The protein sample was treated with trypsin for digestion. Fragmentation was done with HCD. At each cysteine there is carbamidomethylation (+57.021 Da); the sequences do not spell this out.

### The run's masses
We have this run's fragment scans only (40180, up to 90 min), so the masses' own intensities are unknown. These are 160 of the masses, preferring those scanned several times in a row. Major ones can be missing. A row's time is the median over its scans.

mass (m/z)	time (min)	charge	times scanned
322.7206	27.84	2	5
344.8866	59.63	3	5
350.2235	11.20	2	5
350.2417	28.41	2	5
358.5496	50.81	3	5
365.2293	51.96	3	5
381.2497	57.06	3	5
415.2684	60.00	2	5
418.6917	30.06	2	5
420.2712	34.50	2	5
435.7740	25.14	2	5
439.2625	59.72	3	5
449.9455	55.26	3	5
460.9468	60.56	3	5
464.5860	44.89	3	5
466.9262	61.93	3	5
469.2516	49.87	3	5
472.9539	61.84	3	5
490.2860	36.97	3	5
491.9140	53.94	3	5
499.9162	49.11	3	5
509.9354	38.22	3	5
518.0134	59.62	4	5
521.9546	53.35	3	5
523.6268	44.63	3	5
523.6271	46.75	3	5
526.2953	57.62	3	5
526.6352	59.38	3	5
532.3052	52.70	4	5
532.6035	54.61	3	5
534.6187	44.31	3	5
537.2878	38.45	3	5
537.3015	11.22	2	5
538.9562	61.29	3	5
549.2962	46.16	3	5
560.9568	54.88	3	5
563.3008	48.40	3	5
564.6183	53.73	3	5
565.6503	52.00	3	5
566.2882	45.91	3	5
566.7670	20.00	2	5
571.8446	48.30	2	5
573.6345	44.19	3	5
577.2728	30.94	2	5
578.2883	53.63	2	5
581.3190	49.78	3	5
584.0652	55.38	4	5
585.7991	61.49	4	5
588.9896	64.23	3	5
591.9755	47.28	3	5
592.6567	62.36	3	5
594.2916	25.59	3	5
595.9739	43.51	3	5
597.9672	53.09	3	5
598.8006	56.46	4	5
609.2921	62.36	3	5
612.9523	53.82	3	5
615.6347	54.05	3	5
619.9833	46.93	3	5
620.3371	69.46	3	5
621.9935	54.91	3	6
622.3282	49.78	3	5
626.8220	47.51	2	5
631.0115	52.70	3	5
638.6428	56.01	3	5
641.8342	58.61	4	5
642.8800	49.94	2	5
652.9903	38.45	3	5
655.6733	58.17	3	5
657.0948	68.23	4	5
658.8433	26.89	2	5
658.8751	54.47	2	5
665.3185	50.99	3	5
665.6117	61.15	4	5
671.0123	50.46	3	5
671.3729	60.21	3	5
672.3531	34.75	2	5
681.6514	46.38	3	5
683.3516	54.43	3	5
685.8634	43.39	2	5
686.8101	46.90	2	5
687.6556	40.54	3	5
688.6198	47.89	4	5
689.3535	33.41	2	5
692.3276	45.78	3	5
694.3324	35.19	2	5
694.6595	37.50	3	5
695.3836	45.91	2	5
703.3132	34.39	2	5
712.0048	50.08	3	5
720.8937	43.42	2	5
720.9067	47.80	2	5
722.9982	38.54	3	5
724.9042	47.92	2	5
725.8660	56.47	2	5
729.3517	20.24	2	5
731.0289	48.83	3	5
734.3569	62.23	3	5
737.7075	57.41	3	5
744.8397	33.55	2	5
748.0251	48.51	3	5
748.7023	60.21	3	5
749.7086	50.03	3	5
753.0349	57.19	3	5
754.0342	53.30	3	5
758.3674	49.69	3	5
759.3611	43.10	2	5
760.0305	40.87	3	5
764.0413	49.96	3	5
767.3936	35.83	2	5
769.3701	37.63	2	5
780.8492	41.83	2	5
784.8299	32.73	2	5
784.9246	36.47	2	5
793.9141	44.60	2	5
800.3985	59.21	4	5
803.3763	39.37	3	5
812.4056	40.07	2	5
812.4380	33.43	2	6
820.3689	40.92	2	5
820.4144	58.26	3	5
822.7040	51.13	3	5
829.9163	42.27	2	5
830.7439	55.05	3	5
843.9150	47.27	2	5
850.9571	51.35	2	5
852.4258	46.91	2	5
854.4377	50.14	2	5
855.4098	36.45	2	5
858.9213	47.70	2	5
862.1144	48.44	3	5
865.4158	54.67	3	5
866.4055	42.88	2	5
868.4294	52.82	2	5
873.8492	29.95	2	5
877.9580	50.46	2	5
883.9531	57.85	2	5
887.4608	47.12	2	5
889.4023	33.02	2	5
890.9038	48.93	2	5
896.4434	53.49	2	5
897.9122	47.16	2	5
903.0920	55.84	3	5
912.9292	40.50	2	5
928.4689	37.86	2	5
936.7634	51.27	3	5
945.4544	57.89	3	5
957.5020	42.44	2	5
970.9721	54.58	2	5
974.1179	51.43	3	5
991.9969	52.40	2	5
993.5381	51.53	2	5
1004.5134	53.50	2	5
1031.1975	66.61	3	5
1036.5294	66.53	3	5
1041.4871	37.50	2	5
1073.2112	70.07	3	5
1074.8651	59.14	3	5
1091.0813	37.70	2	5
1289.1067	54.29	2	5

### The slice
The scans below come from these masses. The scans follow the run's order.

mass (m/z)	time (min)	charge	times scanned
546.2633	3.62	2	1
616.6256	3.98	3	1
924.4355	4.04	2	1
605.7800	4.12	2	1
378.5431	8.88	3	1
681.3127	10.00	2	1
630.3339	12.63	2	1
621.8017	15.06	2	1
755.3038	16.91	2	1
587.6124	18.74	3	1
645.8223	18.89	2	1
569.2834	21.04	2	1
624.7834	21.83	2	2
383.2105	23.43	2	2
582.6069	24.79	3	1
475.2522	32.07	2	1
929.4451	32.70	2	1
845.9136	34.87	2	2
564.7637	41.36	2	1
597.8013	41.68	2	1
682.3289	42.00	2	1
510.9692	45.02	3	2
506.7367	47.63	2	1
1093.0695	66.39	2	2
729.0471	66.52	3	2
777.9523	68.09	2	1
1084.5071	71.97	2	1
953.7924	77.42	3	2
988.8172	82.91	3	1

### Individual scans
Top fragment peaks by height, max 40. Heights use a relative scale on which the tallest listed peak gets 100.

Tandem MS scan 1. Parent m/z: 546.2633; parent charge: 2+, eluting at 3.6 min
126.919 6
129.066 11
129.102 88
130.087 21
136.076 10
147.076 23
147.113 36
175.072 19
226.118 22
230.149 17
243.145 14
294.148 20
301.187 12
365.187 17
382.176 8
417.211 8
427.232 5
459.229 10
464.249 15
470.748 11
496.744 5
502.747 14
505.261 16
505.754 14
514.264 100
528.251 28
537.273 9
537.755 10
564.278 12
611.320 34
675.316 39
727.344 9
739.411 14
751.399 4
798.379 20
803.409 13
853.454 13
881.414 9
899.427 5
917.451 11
Peak assignments: y1 = 147.11; y2 = 294.15; y3 = 365.19; y4 = 528.25; y5 = 675.32; y6 = 803.41; y7 = 917.45; y7^2 = 459.23; y8^2 = 502.75; b2 = 175.07; b4 = 417.21; b5 = 564.28; b6 = 727.34; b7 = 798.38; y1-18 = 129.10; y1-17 = 130.09; y2-64 = 230.15; y3-64 = 301.19; y4-64 = 464.25; y5-64 = 611.32; y6-64 = 739.41; y7-64 = 853.45; y7-64^2 = 427.23; y8-64^2 = 470.75; b8-64 = 881.41; a2 = 147.08; prec-64^2 = 514.26; prec-17^2 = 537.76; internal-NK = 243.15; internal-FYA = 382.18; immonium Y = 136.08
Proposed peptides:
- SSNKFYAM(ox)K: 0.99

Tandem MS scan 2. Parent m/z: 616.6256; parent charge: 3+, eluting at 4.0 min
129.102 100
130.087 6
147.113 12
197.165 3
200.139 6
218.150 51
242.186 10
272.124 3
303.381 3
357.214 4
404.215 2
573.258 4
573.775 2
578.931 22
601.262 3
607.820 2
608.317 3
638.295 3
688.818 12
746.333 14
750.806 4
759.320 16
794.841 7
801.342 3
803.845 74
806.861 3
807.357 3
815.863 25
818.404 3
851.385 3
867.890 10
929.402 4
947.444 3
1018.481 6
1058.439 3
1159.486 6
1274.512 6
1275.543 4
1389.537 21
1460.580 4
Peak assignments: y1 = 147.11; y2 = 218.15; y4 = 404.22; y7 = 818.40; y8 = 947.44; y9 = 1018.48; y10^2 = 573.78; y11^2 = 638.30; y12^2 = 688.82; y13^2 = 746.33; y14^2 = 803.85; y15^2 = 867.89; y15^3 = 578.93; b2 = 242.19; b3 = 357.21; b14^2 = 815.86; b15^2 = 851.39; y1-18 = 129.10; y1-17 = 130.09; y2-18 = 200.14; y14-18^2 = 794.84; b14-18^2 = 806.86; b14-17^2 = 807.36
Proposed peptides:
- LKDDTEQAEEREADAK: 0.99

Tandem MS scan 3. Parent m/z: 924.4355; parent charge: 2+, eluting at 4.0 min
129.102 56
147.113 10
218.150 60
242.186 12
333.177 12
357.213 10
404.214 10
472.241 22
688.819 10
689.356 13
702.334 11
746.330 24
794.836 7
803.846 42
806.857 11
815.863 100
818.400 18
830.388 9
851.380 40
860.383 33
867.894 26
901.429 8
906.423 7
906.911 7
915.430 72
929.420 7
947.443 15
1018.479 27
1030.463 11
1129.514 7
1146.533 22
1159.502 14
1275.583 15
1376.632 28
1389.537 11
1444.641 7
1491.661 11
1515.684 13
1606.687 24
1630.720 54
Same neutral mass as scan 2, at another charge and at about the same time. Shared peaks include scan 2's y4, y7, y8, y9, y12^2, y13^2, y14^2 and y15^2.
Peak assignments: y1 = 147.11; y2 = 218.15; y3 = 333.18; y4 = 404.21; y6 = 689.36; y7 = 818.40; y8 = 947.44; y9 = 1018.48; y10 = 1146.53; y11 = 1275.58; y12 = 1376.63; y12^2 = 688.82; y13 = 1491.66; y13^2 = 746.33; y14 = 1606.69; y14^2 = 803.85; y15^2 = 867.89; b2 = 242.19; b3 = 357.21; b4 = 472.24; b6 = 702.33; b7 = 830.39; b8 = 901.43; b9 = 1030.46; b10 = 1159.50; b12 = 1444.64; b13 = 1515.68; b14 = 1630.72; b14^2 = 815.86; b15^2 = 851.38; y1-18 = 129.10; y10-17 = 1129.51; y14-18^2 = 794.84; b14-18^2 = 806.86; prec-18^2 = 915.43
Proposed peptides:
- LKDDTEQAEEREADAK: 0.99

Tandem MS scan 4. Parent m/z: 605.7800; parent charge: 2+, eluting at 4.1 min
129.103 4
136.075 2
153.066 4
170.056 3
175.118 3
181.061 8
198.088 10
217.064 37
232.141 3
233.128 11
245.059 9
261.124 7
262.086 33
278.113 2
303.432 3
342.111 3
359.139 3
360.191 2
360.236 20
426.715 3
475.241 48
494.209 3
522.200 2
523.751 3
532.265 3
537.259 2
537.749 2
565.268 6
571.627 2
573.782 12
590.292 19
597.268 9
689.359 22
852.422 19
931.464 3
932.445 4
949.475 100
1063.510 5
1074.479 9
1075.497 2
Peak assignments: y1 = 175.12; y2 = 232.14; y3 = 360.24; y5 = 590.29; y6 = 689.36; y7 = 852.42; y7^2 = 426.72; y8 = 949.48; y8^2 = 475.24; y9 = 1063.51; y9^2 = 532.27; b2 = 262.09; b3 = 359.14; b4 = 522.20; y8-18 = 931.46; y8-17 = 932.45; y9-17^2 = 523.75; b2-64 = 198.09; b2-17 = 245.06; b3-17 = 342.11; a4 = 494.21; prec-64^2 = 573.78; prec-17^2 = 597.27; internal-PY-28 = 233.13; internal-PY = 261.12; internal-PYV = 360.19; immonium Y = 136.08
Proposed peptides:
- M(ox)NPYVDDKGR: 0.99

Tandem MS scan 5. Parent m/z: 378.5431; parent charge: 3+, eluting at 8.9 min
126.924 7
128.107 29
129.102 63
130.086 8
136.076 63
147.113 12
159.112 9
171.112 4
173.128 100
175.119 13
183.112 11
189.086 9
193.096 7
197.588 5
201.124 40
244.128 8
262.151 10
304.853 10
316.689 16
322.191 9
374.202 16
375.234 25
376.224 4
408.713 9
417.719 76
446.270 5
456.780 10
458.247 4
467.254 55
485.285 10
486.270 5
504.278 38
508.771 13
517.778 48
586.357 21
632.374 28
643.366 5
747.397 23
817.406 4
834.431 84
Peak assignments: y1 = 175.12; y2 = 262.15; y3 = 375.23; y4 = 504.28; y5 = 632.37; y5^2 = 316.69; y6 = 747.40; y6^2 = 374.20; y7 = 834.43; y7^2 = 417.72; y8^2 = 467.25; y9^2 = 517.78; b2 = 201.12; y4-18 = 486.27; y4-17^2 = 244.13; y7-17 = 817.41; y7-18^2 = 408.71; y8-18^2 = 458.25; y9-18^2 = 508.77; b2-18 = 183.11; a2 = 173.13
Proposed peptides:
- VTVSDKEISR: 0.99

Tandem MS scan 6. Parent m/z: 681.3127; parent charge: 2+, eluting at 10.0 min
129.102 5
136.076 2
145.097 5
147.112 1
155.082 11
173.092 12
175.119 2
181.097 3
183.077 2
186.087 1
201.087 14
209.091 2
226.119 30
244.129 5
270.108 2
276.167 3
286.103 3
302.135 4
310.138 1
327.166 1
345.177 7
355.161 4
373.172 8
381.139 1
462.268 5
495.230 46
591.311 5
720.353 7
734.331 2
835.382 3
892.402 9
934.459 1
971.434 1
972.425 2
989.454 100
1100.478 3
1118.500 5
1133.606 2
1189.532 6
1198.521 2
Peak assignments: y1 = 175.12; y2 = 276.17; y4 = 462.27; y5 = 591.31; y6 = 720.35; y7 = 835.38; y8 = 892.40; y9 = 989.45; y9^2 = 495.23; y10 = 1118.50; y11 = 1189.53; b2 = 173.09; b3 = 244.13; b4 = 373.17; y9-18 = 971.43; y9-17 = 972.43; y10-18 = 1100.48; b2-18 = 155.08; b3-18 = 226.12; b4-18 = 355.16; a2 = 145.10; a4 = 345.18; internal-AE-18 = 183.08; internal-AE = 201.09; internal-PGD = 270.11; internal-TAE = 302.14
Proposed peptides:
- ATAEPGDEESVTR: 0.99

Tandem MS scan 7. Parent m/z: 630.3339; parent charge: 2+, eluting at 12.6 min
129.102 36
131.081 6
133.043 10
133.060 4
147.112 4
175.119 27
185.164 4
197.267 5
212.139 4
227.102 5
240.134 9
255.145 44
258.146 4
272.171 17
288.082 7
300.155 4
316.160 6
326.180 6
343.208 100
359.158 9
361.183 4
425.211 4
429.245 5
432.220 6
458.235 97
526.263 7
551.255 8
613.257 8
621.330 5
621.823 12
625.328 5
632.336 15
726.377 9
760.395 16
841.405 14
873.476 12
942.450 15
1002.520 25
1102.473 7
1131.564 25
Peak assignments: y1 = 175.12; y3 = 361.18; y4 = 432.22; y6 = 632.34; y7 = 760.40; y8 = 873.48; y9 = 1002.52; y10 = 1131.56; b2 = 258.15; b2-18 = 240.13; prec-18^2 = 621.33; prec-17^2 = 621.82
Proposed peptides:
- KEELQSIAGER: 0.99

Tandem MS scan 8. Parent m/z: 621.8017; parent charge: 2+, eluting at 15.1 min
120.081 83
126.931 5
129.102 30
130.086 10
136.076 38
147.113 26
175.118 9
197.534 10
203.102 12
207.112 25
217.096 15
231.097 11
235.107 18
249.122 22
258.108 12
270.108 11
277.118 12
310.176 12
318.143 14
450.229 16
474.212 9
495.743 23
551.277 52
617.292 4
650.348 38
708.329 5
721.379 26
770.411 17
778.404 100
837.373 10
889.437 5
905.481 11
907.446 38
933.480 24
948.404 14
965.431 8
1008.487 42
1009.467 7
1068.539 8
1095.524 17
Peak assignments: y1 = 175.12; y4 = 450.23; y5 = 551.28; y6 = 650.35; y7 = 721.38; y8 = 778.40; y9 = 907.45; y10 = 1008.49; y11 = 1095.52; b2 = 235.11; y9-18 = 889.44; y10-18^2 = 495.74; b2-18 = 217.10; b3-18 = 318.14; a2 = 207.11; internal-TE-28 = 203.10; internal-TE = 231.10; internal-EGA = 258.11; immonium F = 120.08
Proposed peptides:
- FSTEGAVTSSTR: 0.99

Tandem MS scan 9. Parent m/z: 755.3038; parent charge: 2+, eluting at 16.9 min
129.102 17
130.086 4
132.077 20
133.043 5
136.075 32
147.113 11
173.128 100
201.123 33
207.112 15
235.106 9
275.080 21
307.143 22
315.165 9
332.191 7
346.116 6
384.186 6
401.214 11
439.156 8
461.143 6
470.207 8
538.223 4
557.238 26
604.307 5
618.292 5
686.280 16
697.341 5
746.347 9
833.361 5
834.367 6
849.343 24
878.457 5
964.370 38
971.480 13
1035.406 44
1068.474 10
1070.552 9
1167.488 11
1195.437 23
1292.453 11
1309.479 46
Peak assignments: y1 = 147.11; y2 = 307.14; y3 = 470.21; y4 = 557.24; y5 = 686.28; y6 = 849.34; y7 = 964.37; y8 = 1035.41; y9 = 1195.44; y10 = 1309.48; b2 = 201.12; b3 = 315.17; y1-18 = 129.10; y1-17 = 130.09; y10-17 = 1292.45; a2 = 173.13; internal-NC = 275.08; internal-NCA = 346.12; internal-NCAD = 461.14; immonium C(cam) = 133.04; immonium Y = 136.08
Proposed peptides:
- TVNCADYESYCK: 0.99

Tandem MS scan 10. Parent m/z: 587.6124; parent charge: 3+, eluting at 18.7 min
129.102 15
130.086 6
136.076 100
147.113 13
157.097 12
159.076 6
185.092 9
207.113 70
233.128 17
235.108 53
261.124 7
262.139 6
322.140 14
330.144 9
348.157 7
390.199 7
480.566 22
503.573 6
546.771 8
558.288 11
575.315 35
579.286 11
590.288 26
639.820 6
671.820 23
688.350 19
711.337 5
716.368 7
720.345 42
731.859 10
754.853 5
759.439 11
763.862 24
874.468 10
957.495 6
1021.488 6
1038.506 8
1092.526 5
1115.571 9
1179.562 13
Peak assignments: y1 = 147.11; y2 = 262.14; y3 = 390.20; y5 = 575.32; y7 = 759.44; y8 = 874.47; y10^2 = 546.77; y11 = 1179.56; y11^2 = 590.29; y12^2 = 671.82; y13^2 = 720.35; y13^3 = 480.57; y14^2 = 763.86; b2 = 235.11; b3 = 322.14; y1-18 = 129.10; y1-17 = 130.09; y5-17 = 558.29; y9-64 = 957.50; y11-64 = 1115.57; y12-64^2 = 639.82; y13-64^2 = 688.35; y13-18^2 = 711.34; y14-64^2 = 731.86; y14-18^2 = 754.85; a2 = 207.11; internal-SP-28 = 157.10; internal-AS = 159.08; internal-SP = 185.09; internal-PY-28 = 233.13; internal-PY = 261.12; internal-SPY-18 = 330.14; internal-SPY = 348.16; immonium Y = 136.08
Proposed peptides:
- YASPYSAM(ox)DAIGKQDK: 0.99

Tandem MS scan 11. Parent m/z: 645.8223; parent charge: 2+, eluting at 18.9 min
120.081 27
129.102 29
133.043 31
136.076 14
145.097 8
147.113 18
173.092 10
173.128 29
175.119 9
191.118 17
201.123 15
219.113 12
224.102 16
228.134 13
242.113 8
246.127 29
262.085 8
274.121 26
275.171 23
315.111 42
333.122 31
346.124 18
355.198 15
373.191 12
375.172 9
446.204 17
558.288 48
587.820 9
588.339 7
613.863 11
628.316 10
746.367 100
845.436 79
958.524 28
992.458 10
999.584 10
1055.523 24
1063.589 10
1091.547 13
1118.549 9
Peak assignments: y1 = 147.11; y3 = 275.17; y6 = 558.29; y8 = 746.37; y9 = 845.44; y10 = 958.52; y11 = 1118.55; b2 = 173.09; b3 = 333.12; b4 = 446.20; y1-18 = 129.10; y2-17 = 201.12; b3-18 = 315.11; b6-18 = 628.32; a2 = 145.10; internal-CL-28 = 246.13; internal-TC = 262.09; internal-CL = 274.12; internal-CLV = 373.19; internal-TCL = 375.17; immonium C(cam) = 133.04
Proposed peptides:
- ATCLVTSPADGAK: 0.99

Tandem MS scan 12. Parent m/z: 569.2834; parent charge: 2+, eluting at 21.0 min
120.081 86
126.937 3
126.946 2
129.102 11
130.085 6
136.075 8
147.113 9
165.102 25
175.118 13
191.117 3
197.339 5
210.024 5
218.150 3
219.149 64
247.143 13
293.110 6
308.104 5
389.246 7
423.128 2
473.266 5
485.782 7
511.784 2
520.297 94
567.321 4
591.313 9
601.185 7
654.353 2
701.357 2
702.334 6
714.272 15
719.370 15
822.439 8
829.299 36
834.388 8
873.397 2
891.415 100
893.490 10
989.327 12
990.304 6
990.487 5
Peak assignments: y1 = 175.12; y3 = 389.25; y5 = 591.31; y6 = 719.37; y7 = 834.39; y8 = 891.42; y9 = 990.49; b2 = 247.14; y6-18 = 701.36; y6-17 = 702.33; y8-18 = 873.40; a2 = 219.15; immonium F = 120.08
Proposed peptides:
- FVGDQSDTLR: 0.99

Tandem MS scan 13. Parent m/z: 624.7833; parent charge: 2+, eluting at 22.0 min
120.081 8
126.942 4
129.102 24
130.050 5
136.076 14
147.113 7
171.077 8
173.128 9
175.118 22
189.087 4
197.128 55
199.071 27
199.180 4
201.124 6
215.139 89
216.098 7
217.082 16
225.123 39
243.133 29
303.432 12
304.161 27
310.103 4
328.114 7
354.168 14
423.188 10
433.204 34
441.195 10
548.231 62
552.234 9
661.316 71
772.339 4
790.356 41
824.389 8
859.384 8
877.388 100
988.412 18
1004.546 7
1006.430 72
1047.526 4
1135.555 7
Peak assignments: y1 = 175.12; y2 = 304.16; y3 = 433.20; y4 = 548.23; y5 = 661.32; y6 = 790.36; y7 = 877.39; y8 = 1006.43; b2 = 243.13; y6-18 = 772.34; y7-18 = 859.38; y8-18 = 988.41; b2-18 = 225.12; b3-18 = 354.17; b4-18 = 441.20; a2 = 215.14; internal-ES-28 = 189.09; internal-ES-18 = 199.07; internal-ES = 217.08
Proposed peptides:
- ELESELDEER: 0.99

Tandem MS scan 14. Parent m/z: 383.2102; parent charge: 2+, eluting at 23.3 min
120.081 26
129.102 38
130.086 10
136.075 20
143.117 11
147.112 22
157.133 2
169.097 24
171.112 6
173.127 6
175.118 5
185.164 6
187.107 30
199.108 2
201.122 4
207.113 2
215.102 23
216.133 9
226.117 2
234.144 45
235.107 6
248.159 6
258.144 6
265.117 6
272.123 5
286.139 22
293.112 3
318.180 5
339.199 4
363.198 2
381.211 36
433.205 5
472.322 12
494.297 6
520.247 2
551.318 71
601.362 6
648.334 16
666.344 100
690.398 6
Peak assignments: y1 = 147.11; y2 = 234.14; y3 = 381.21; y4 = 494.30; y5 = 551.32; y6 = 666.34; b2 = 215.10; b3 = 272.12; y1-18 = 129.10; y1-17 = 130.09; y2-18 = 216.13; y3-18 = 363.20; y6-18 = 648.33; a2 = 187.11; internal-GL-28 = 143.12; internal-GL = 171.11; internal-FS-28 = 207.11; internal-FS = 235.11; internal-DGL = 286.14; internal-GLF = 318.18; internal-DGLF = 433.21; immonium F = 120.08
Proposed peptides:
- VDGLFSK: 0.99

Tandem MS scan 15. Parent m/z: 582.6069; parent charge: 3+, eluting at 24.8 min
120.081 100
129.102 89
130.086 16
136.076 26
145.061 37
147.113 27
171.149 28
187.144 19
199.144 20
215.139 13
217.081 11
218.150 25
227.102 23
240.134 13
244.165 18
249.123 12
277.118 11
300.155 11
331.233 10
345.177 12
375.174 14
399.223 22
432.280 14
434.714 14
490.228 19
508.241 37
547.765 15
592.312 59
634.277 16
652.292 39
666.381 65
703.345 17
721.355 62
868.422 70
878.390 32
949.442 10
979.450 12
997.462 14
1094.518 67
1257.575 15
Peak assignments: y1 = 147.11; y2 = 218.15; y3 = 331.23; y4 = 432.28; y5 = 592.31; y6 = 721.36; y7 = 868.42; y7^2 = 434.71; y8 = 997.46; y9 = 1094.52; y9^2 = 547.77; y10 = 1257.58; b2 = 145.06; b6 = 652.29; b7^2 = 375.17; b8 = 878.39; y1-18 = 129.10; y1-17 = 130.09; y6-18 = 703.35; y8-18 = 979.45; y8-18^2 = 490.23; b6-18 = 634.28; internal-TL-28 = 187.14; internal-TL = 215.14; internal-SE = 217.08; internal-PE = 227.10; internal-EF-28 = 249.12; internal-EF = 277.12; internal-SEK = 345.18; internal-SEKY = 508.24; immonium F = 120.08; immonium Y = 136.08
Proposed peptides:
- GSSEKYPEFECTLAK: 0.99

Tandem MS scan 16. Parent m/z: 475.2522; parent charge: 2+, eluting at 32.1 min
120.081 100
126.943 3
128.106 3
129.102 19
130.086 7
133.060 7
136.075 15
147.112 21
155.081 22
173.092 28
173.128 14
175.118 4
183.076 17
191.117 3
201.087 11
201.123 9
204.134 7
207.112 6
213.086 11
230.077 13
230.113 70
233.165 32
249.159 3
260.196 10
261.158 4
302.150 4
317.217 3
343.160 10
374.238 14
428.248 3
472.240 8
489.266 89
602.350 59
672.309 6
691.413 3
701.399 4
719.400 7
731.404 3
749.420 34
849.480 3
Peak assignments: y1 = 147.11; y2 = 260.20; y3 = 374.24; y4 = 489.27; y5 = 602.35; y6 = 749.42; b2 = 201.09; y1-18 = 129.10; y1-17 = 130.09; y4-17 = 472.24; y6-18 = 731.40; b2-18 = 183.08; b6-18 = 672.31; a2 = 173.09; internal-DN = 230.08; internal-FI-28 = 233.17; internal-FI = 261.16; internal-IDN = 343.16; immonium F = 120.08
Proposed peptides:
- EAFIDNLK: 0.99

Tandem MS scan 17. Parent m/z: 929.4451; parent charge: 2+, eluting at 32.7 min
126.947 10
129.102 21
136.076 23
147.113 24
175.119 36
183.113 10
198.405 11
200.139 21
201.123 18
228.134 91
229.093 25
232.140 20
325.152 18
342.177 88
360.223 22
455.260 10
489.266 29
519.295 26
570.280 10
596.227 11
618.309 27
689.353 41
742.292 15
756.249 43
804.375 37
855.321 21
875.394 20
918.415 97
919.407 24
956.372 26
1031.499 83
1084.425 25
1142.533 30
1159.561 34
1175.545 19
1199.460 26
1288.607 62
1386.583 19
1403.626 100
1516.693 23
Peak assignments: y1 = 147.11; y3 = 360.22; y4 = 489.27; y5 = 618.31; y7 = 804.38; y8 = 918.42; y9 = 1031.50; y10 = 1159.56; y11 = 1288.61; y12 = 1403.63; b2 = 228.13; b3 = 342.18; b4 = 455.26; y1-18 = 129.10; y10-17 = 1142.53; b3-17 = 325.15; a2 = 200.14; internal-NN = 229.09
Proposed peptides:
- INNLDEQINDAEENVK: 0.99

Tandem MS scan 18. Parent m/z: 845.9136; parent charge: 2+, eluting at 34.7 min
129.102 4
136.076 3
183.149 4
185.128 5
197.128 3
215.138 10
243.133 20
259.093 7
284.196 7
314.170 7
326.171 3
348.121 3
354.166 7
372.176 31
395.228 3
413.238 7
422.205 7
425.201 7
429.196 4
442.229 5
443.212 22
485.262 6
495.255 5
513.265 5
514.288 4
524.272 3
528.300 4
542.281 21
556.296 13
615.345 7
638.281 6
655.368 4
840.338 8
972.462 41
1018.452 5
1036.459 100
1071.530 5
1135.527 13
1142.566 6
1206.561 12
Peak assignments: y3 = 422.21; y5 = 638.28; y7 = 840.34; y9 = 1036.46; y10 = 1135.53; y11 = 1206.56; b2 = 243.13; b3 = 372.18; b4 = 485.26; b5 = 556.30; b6 = 655.37; y1-18 = 129.10; y9-64 = 972.46; y9-18 = 1018.45; y10-64 = 1071.53; y11-64 = 1142.57; b3-18 = 354.17; a2 = 215.14; a5 = 528.30; internal-IA = 185.13; internal-VP = 197.13; internal-EE = 259.09; internal-IAV = 284.20; internal-EIA = 314.17; internal-EIAV = 413.24; internal-EEIA = 443.21
Proposed peptides:
- IEEIAVPVSDTDM(ox)QK: 0.99

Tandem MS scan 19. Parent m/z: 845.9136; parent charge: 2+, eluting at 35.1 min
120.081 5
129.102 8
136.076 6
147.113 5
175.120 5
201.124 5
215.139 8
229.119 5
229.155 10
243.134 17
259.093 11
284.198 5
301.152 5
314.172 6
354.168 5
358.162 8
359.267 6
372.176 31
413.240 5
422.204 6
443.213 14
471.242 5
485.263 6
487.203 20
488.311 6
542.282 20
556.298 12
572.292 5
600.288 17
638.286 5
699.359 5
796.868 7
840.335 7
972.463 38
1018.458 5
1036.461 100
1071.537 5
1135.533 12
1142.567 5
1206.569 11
The same precursor as scan 18 and at about the same time. The peaks in common include scan 18's b4, b5, y3, y5, y7, y9, y10 and y11.
Peak assignments: y1 = 147.11; y3 = 422.20; y5 = 638.29; y7 = 840.34; y9 = 1036.46; y10 = 1135.53; y11 = 1206.57; b2 = 243.13; b3 = 372.18; b4 = 485.26; b5 = 556.30; y1-18 = 129.10; y9-64 = 972.46; y9-18 = 1018.46; y10-64 = 1071.54; y11-64 = 1142.57; b3-18 = 354.17; a2 = 215.14; internal-EE = 259.09; internal-IAV = 284.20; internal-EIA = 314.17; internal-EIAV = 413.24; internal-EEIA = 443.21
Proposed peptides:
- IEEIAVPVSDTDM(ox)QK: 0.99

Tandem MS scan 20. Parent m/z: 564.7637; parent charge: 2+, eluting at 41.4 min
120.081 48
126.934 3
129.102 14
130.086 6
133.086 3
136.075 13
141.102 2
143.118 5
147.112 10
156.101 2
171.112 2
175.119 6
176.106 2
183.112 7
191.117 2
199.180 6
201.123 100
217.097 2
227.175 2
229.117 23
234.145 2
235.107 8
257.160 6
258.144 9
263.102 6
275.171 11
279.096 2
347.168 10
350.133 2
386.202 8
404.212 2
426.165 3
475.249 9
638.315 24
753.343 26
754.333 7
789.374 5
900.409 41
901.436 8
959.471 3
Peak assignments: y1 = 147.11; y2 = 275.17; y3 = 404.21; y4 = 475.25; y5 = 638.32; y6 = 753.34; y7 = 900.41; b2 = 229.12; y1-18 = 129.10; y1-17 = 130.09; y2-18 = 257.16; y2-17 = 258.14; y3-18 = 386.20; a2 = 201.12; internal-YA = 235.11; internal-FD = 263.10; internal-DY = 279.10; internal-DYA = 350.13; internal-FDY = 426.17; immonium F = 120.08; immonium Y = 136.08
Proposed peptides:
- DLFDYAEQK: 0.99

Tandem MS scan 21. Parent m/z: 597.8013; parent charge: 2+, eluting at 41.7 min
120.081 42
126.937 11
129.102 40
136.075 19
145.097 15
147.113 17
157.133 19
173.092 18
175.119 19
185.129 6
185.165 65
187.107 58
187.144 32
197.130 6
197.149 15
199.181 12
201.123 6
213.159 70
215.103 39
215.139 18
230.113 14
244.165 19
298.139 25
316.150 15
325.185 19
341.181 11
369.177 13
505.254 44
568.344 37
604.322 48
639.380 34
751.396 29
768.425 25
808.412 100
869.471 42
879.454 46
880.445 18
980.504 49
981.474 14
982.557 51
Peak assignments: y1 = 175.12; y4 = 505.25; y5 = 604.32; y6 = 751.40; y7 = 808.41; y8 = 879.45; y9 = 980.50; b2 = 215.10; b3 = 316.15; b3-18 = 298.14; b4-18 = 369.18; a2 = 187.11; internal-TA-28 = 145.10; internal-TA = 173.09; internal-VT = 201.12; internal-TAG = 230.11; immonium F = 120.08
Proposed peptides:
- DVTAGFVGCIR: 0.99

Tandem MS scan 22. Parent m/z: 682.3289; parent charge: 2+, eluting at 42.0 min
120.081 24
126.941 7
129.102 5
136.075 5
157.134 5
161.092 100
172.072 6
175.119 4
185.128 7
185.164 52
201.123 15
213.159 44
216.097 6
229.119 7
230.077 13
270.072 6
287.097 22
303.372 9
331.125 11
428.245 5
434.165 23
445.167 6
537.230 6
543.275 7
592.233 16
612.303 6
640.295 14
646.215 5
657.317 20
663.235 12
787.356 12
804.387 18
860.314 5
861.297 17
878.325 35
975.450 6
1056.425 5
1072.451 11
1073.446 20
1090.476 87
Peak assignments: y2 = 161.09; b2 = 213.16; b4 = 428.25; b5 = 543.28; b6 = 657.32; b7 = 804.39; b9 = 975.45; b10 = 1090.48; b6-17 = 640.30; b7-17 = 787.36; b10-17 = 1073.45; a2 = 185.16; internal-IA-28 = 157.13; internal-GN = 172.07; internal-IA = 185.13; internal-DI-28 = 201.12; internal-SQ = 216.10; internal-DI = 229.12; internal-DN = 230.08; internal-GND = 287.10; internal-SQD = 331.13; internal-DNFG = 434.17; internal-SQDN = 445.17; immonium F = 120.08
Proposed peptides:
- LVSQDNFGNDIAA: 0.99

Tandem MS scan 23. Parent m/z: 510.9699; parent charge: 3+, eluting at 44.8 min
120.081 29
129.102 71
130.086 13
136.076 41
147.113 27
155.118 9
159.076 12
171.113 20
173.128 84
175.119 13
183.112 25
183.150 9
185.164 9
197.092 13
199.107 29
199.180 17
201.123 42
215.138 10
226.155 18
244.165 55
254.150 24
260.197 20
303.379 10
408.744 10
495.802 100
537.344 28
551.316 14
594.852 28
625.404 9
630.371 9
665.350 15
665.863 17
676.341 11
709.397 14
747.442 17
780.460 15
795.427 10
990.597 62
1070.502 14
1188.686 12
Peak assignments: none
Proposed peptides: unidentified

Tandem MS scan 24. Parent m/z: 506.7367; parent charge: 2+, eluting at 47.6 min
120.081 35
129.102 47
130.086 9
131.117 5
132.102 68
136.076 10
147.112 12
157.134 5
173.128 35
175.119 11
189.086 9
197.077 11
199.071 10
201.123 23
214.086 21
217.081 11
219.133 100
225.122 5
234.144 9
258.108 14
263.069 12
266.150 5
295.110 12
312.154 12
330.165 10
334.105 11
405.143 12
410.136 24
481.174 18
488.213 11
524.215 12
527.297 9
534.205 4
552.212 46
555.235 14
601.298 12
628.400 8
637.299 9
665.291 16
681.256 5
Peak assignments: y1 = 132.10; y2 = 219.13; b2 = 295.11; b3 = 410.14; b4 = 481.17; b5 = 552.21; b6 = 665.29; y2-18 = 201.12; y3-18 = 330.17; b5-64 = 488.21; b5-18 = 534.21; b6-64 = 601.30; a5 = 524.22; a6 = 637.30; internal-ES-28 = 189.09; internal-ES-18 = 199.07; internal-ES = 217.08; internal-DAA = 258.11; internal-M(ox)D = 263.07; internal-M(ox)DA = 334.11; internal-M(ox)DAA = 405.14; immonium F = 120.08
Proposed peptides:
- FM(ox)DAAIESL: 0.99

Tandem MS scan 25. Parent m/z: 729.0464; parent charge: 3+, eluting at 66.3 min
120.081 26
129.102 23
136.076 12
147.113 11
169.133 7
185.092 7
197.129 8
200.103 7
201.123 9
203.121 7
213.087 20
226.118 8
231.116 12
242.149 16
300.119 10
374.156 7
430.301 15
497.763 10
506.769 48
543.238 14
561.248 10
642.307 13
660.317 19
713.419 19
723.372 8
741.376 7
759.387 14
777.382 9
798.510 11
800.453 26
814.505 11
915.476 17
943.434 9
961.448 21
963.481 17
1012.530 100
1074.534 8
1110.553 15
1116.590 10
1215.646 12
Peak assignments: y1 = 147.11; y4 = 430.30; y7 = 713.42; y8 = 800.45; y9 = 915.48; y10 = 1012.53; y10^2 = 506.77; b6 = 561.25; b7 = 660.32; b8 = 759.39; b10 = 961.45; b11 = 1074.53; y1-18 = 129.10; y10-18^2 = 497.76; b6-18 = 543.24; b7-18 = 642.31; b8-18 = 741.38; b10-18 = 943.43; prec-17^3 = 723.37; internal-VP-28 = 169.13; internal-SP = 185.09; internal-VP = 197.13; internal-SI = 201.12; internal-PD = 213.09; internal-PDS = 300.12
Proposed peptides:
- SGDTSIVVSDIVPDSPADGLLK: 0.99

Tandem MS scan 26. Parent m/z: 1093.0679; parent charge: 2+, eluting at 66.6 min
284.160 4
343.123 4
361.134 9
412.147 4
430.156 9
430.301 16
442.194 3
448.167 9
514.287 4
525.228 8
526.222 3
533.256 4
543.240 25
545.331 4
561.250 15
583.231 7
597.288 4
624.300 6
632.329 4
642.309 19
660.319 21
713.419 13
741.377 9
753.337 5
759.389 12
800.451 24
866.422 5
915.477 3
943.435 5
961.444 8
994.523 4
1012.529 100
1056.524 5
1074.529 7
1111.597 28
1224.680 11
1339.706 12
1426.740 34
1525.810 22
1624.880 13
The same neutral mass as scan 25, at another charge and at about the same time. Recurring here: scan 25's b8, b10, b11, y4, y7, y8, y9 and y10.
Peak assignments: y4 = 430.30; y5 = 545.33; y7 = 713.42; y8 = 800.45; y9 = 915.48; y10 = 1012.53; y11 = 1111.60; y12 = 1224.68; y13 = 1339.71; y14 = 1426.74; y15 = 1525.81; y16 = 1624.88; b4 = 361.13; b5 = 448.17; b6 = 561.25; b7 = 660.32; b8 = 759.39; b10 = 961.44; b11 = 1074.53; y10-18 = 994.52; b4-18 = 343.12; b5-18 = 430.16; b6-18 = 543.24; b7-18 = 642.31; b8-18 = 741.38; b10-18 = 943.44; b11-18 = 1056.52; a6 = 533.26; a7 = 632.33; internal-PDSPAD = 583.23
Proposed peptides:
- SGDTSIVVSDIVPDSPADGLLK: 0.99

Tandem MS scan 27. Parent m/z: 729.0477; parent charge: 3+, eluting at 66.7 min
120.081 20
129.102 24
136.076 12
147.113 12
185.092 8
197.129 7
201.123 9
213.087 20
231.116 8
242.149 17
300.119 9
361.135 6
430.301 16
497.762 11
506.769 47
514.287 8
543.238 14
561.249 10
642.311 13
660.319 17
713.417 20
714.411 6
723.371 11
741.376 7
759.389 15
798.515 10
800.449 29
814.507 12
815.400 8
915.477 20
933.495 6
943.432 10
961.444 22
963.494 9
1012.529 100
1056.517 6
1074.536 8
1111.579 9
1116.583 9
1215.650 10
The same neutral mass as scan 26, in a different charge state and at about the same time. Shared peaks include scan 26's b8, b10, b11, y4, y7, y8, y9 and y10.
Peak assignments: y1 = 147.11; y4 = 430.30; y7 = 713.42; y8 = 800.45; y9 = 915.48; y10 = 1012.53; y10^2 = 506.77; b4 = 361.14; b6 = 561.25; b7 = 660.32; b8 = 759.39; b10 = 961.44; b11 = 1074.54; y1-18 = 129.10; y10-18^2 = 497.76; b6-18 = 543.24; b7-18 = 642.31; b8-18 = 741.38; b10-18 = 943.43; b11-18 = 1056.52; prec-17^3 = 723.37; internal-SP = 185.09; internal-VP = 197.13; internal-SI = 201.12; internal-PD = 213.09; internal-PDS = 300.12
Proposed peptides:
- SGDTSIVVSDIVPDSPADGLLK: 0.99

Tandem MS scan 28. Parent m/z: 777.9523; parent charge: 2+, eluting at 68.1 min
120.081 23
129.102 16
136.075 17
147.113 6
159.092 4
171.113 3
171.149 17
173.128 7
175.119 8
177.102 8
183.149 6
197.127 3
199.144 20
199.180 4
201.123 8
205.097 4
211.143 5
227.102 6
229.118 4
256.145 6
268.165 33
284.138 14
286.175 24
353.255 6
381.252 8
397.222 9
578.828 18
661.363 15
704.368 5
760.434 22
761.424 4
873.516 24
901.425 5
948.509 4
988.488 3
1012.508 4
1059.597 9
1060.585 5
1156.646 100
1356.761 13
Peak assignments: y1 = 175.12; y6 = 661.36; y7 = 760.43; y8 = 873.52; y9 = 1059.60; y10 = 1156.65; y10^2 = 578.83; y12 = 1356.76; b2 = 199.14; b3 = 286.18; b3-18 = 268.17; b4-18 = 381.25; a2 = 171.15; internal-AV = 171.11; internal-SL-28 = 173.13; internal-LP-28 = 183.15; internal-SL = 201.12; internal-LP = 211.14; internal-PW-28 = 256.15; internal-PW = 284.14; internal-LPW = 397.22; immonium W = 159.09
Proposed peptides:
- VVSLPWLVTNTAVR: 0.99

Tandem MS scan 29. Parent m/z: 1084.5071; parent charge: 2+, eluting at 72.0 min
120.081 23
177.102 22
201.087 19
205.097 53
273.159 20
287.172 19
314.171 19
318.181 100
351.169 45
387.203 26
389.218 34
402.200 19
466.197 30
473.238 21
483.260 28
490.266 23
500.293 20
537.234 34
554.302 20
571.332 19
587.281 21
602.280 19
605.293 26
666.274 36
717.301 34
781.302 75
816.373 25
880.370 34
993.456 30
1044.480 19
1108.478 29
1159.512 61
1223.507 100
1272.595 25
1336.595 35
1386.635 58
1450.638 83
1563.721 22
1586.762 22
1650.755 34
Peak assignments: y3 = 351.17; y4 = 466.20; y5 = 537.23; y6 = 666.27; y7 = 781.30; y8 = 880.37; y9 = 993.46; y10 = 1108.48; y11 = 1223.51; y12 = 1336.60; y13 = 1450.64; y14 = 1563.72; y15 = 1650.76; b2 = 205.10; b3 = 318.18; b4 = 389.22; b6 = 605.29; y3-64 = 287.17; y4-64 = 402.20; y5-64 = 473.24; y6-64 = 602.28; y8-64 = 816.37; y10-64 = 1044.48; y11-64 = 1159.51; y12-64 = 1272.60; y13-64 = 1386.64; y13-17^2 = 717.30; y15-64 = 1586.76; b6-18 = 587.28; a2 = 177.10; internal-AE = 201.09; internal-LAE = 314.17; immonium F = 120.08
Proposed peptides:
- GFLAESINIDDLVDEADGM(ox)K: 0.99

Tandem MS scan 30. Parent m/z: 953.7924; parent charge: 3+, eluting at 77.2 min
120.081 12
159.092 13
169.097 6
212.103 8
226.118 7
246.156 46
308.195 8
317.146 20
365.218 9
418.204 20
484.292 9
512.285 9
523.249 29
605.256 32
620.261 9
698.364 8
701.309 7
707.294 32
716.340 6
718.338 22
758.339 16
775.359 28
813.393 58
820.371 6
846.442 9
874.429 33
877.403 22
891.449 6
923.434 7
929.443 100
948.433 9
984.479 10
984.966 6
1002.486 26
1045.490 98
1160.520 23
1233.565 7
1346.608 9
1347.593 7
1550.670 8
Peak assignments: y2 = 246.16; y4 = 418.20; y6 = 620.26; y7 = 707.29; y8 = 820.37; y9 = 877.40; y10 = 948.43; y11 = 1045.49; y11^2 = 523.25; y12 = 1160.52; y13 = 1346.61; y15 = 1550.67; y18^2 = 929.44; b5 = 605.26; b6 = 718.34; b7 = 775.36; b8 = 874.43; b9 = 1002.49; y19-17^2 = 984.97; b6-17 = 701.31; b7-17 = 758.34; b9-18 = 984.48; internal-PA = 169.10; internal-QP = 226.12; internal-PPL = 308.20; internal-PPLG = 365.22; internal-PPLGF = 512.29; internal-PPLGFW = 698.36; internal-PLGFWD = 716.34; immonium F = 120.08; immonium W = 159.09
Proposed peptides:
- AFE(me)NELGVQPPLGFWDPAGLSSDGDAR: 0.45
- AFENE(me)LGVQPPLGFWDPAGLSSDGDAR: 0.45

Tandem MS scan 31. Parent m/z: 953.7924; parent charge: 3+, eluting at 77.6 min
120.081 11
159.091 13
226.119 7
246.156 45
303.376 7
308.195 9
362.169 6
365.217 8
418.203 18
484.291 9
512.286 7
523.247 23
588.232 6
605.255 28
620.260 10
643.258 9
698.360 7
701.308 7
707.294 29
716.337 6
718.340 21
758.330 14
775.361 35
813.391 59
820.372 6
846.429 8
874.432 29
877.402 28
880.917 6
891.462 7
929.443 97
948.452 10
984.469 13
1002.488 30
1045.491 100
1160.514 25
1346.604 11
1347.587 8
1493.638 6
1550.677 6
Peak assignments: y2 = 246.16; y4 = 418.20; y6 = 620.26; y7 = 707.29; y8 = 820.37; y9 = 877.40; y11 = 1045.49; y11^2 = 523.25; y12 = 1160.51; y13 = 1346.60; y15 = 1550.68; y17^2 = 880.92; y18^2 = 929.44; b3 = 362.17; b5 = 605.26; b6 = 718.34; b7 = 775.36; b8 = 874.43; b9 = 1002.49; b5-17 = 588.23; b6-17 = 701.31; b7-17 = 758.33; b9-18 = 984.47; a8 = 846.43; internal-QP = 226.12; internal-PPL = 308.20; internal-PPLG = 365.22; internal-PPLGF = 512.29; internal-PLGFWD = 716.34; immonium F = 120.08; immonium W = 159.09
Proposed peptides:
- AFE(me)NELGVQPPLGFWDPAGLSSDGDAR: 0.80
- AFENE(me)LGVQPPLGFWDPAGLSSDGDAR: 0.05

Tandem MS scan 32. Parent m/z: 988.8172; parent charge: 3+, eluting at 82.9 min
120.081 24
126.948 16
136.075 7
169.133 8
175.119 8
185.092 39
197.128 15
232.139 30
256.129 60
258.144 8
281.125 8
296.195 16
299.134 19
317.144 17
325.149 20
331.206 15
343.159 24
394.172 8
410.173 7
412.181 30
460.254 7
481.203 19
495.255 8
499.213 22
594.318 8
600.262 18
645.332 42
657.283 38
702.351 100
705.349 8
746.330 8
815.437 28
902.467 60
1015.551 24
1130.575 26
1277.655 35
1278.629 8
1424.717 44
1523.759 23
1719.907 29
Peak assignments: y1 = 175.12; y2 = 232.14; y3 = 331.21; y4 = 460.25; y6 = 645.33; y7 = 702.35; y8 = 815.44; y9 = 902.47; y10 = 1015.55; y11 = 1130.58; y12 = 1277.66; y13 = 1424.72; y16 = 1719.91; b2 = 185.09; b3 = 256.13; b4 = 343.16; b9 = 746.33; b4-18 = 325.15; b5-18 = 412.18; b6-18 = 499.21; b7-18 = 600.26; b8-18 = 657.28; internal-PV-28 = 169.13; internal-PV = 197.13; internal-SIG = 258.14; internal-SNP-18 = 281.13; internal-PVV = 296.20; internal-SNP = 299.13; internal-AASS = 317.14; internal-FFD = 410.17; internal-PSNPV = 495.26; immonium F = 120.08
Proposed peptides:
- (ac)-AAASSSTGASNPSNPVVFFDISIGGQEVGR: 0.99

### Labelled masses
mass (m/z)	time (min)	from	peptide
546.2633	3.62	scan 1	SSNKFYAM(ox)K
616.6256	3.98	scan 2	LKDDTEQAEEREADAK
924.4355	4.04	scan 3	LKDDTEQAEEREADAK
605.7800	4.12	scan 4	M(ox)NPYVDDKGR
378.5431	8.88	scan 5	VTVSDKEISR
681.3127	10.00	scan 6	ATAEPGDEESVTR
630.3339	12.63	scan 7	KEELQSIAGER
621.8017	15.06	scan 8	FSTEGAVTSSTR
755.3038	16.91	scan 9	TVNCADYESYCK
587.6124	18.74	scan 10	YASPYSAM(ox)DAIGKQDK
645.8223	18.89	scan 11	ATCLVTSPADGAK
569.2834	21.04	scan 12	FVGDQSDTLR
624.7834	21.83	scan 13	ELESELDEER
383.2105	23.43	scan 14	VDGLFSK
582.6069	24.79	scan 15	GSSEKYPEFECTLAK
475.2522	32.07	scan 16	EAFIDNLK
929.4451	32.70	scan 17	INNLDEQINDAEENVK
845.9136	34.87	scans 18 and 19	IEEIAVPVSDTDM(ox)QK
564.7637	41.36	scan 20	DLFDYAEQK
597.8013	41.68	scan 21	DVTAGFVGCIR
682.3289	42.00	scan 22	LVSQDNFGNDIAA
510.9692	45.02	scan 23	no label
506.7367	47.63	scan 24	FM(ox)DAAIESL
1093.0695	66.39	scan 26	SGDTSIVVSDIVPDSPADGLLK
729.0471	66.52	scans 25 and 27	SGDTSIVVSDIVPDSPADGLLK
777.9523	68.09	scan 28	VVSLPWLVTNTAVR
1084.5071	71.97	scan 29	GFLAESINIDDLVDEADGM(ox)K
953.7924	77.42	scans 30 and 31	AFE(me)NELGVQPPLGFWDPAGLSSDGDAR (site uncertain)
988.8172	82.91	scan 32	(ac)-AAASSSTGASNPSNPVVFFDISIGGQEVGR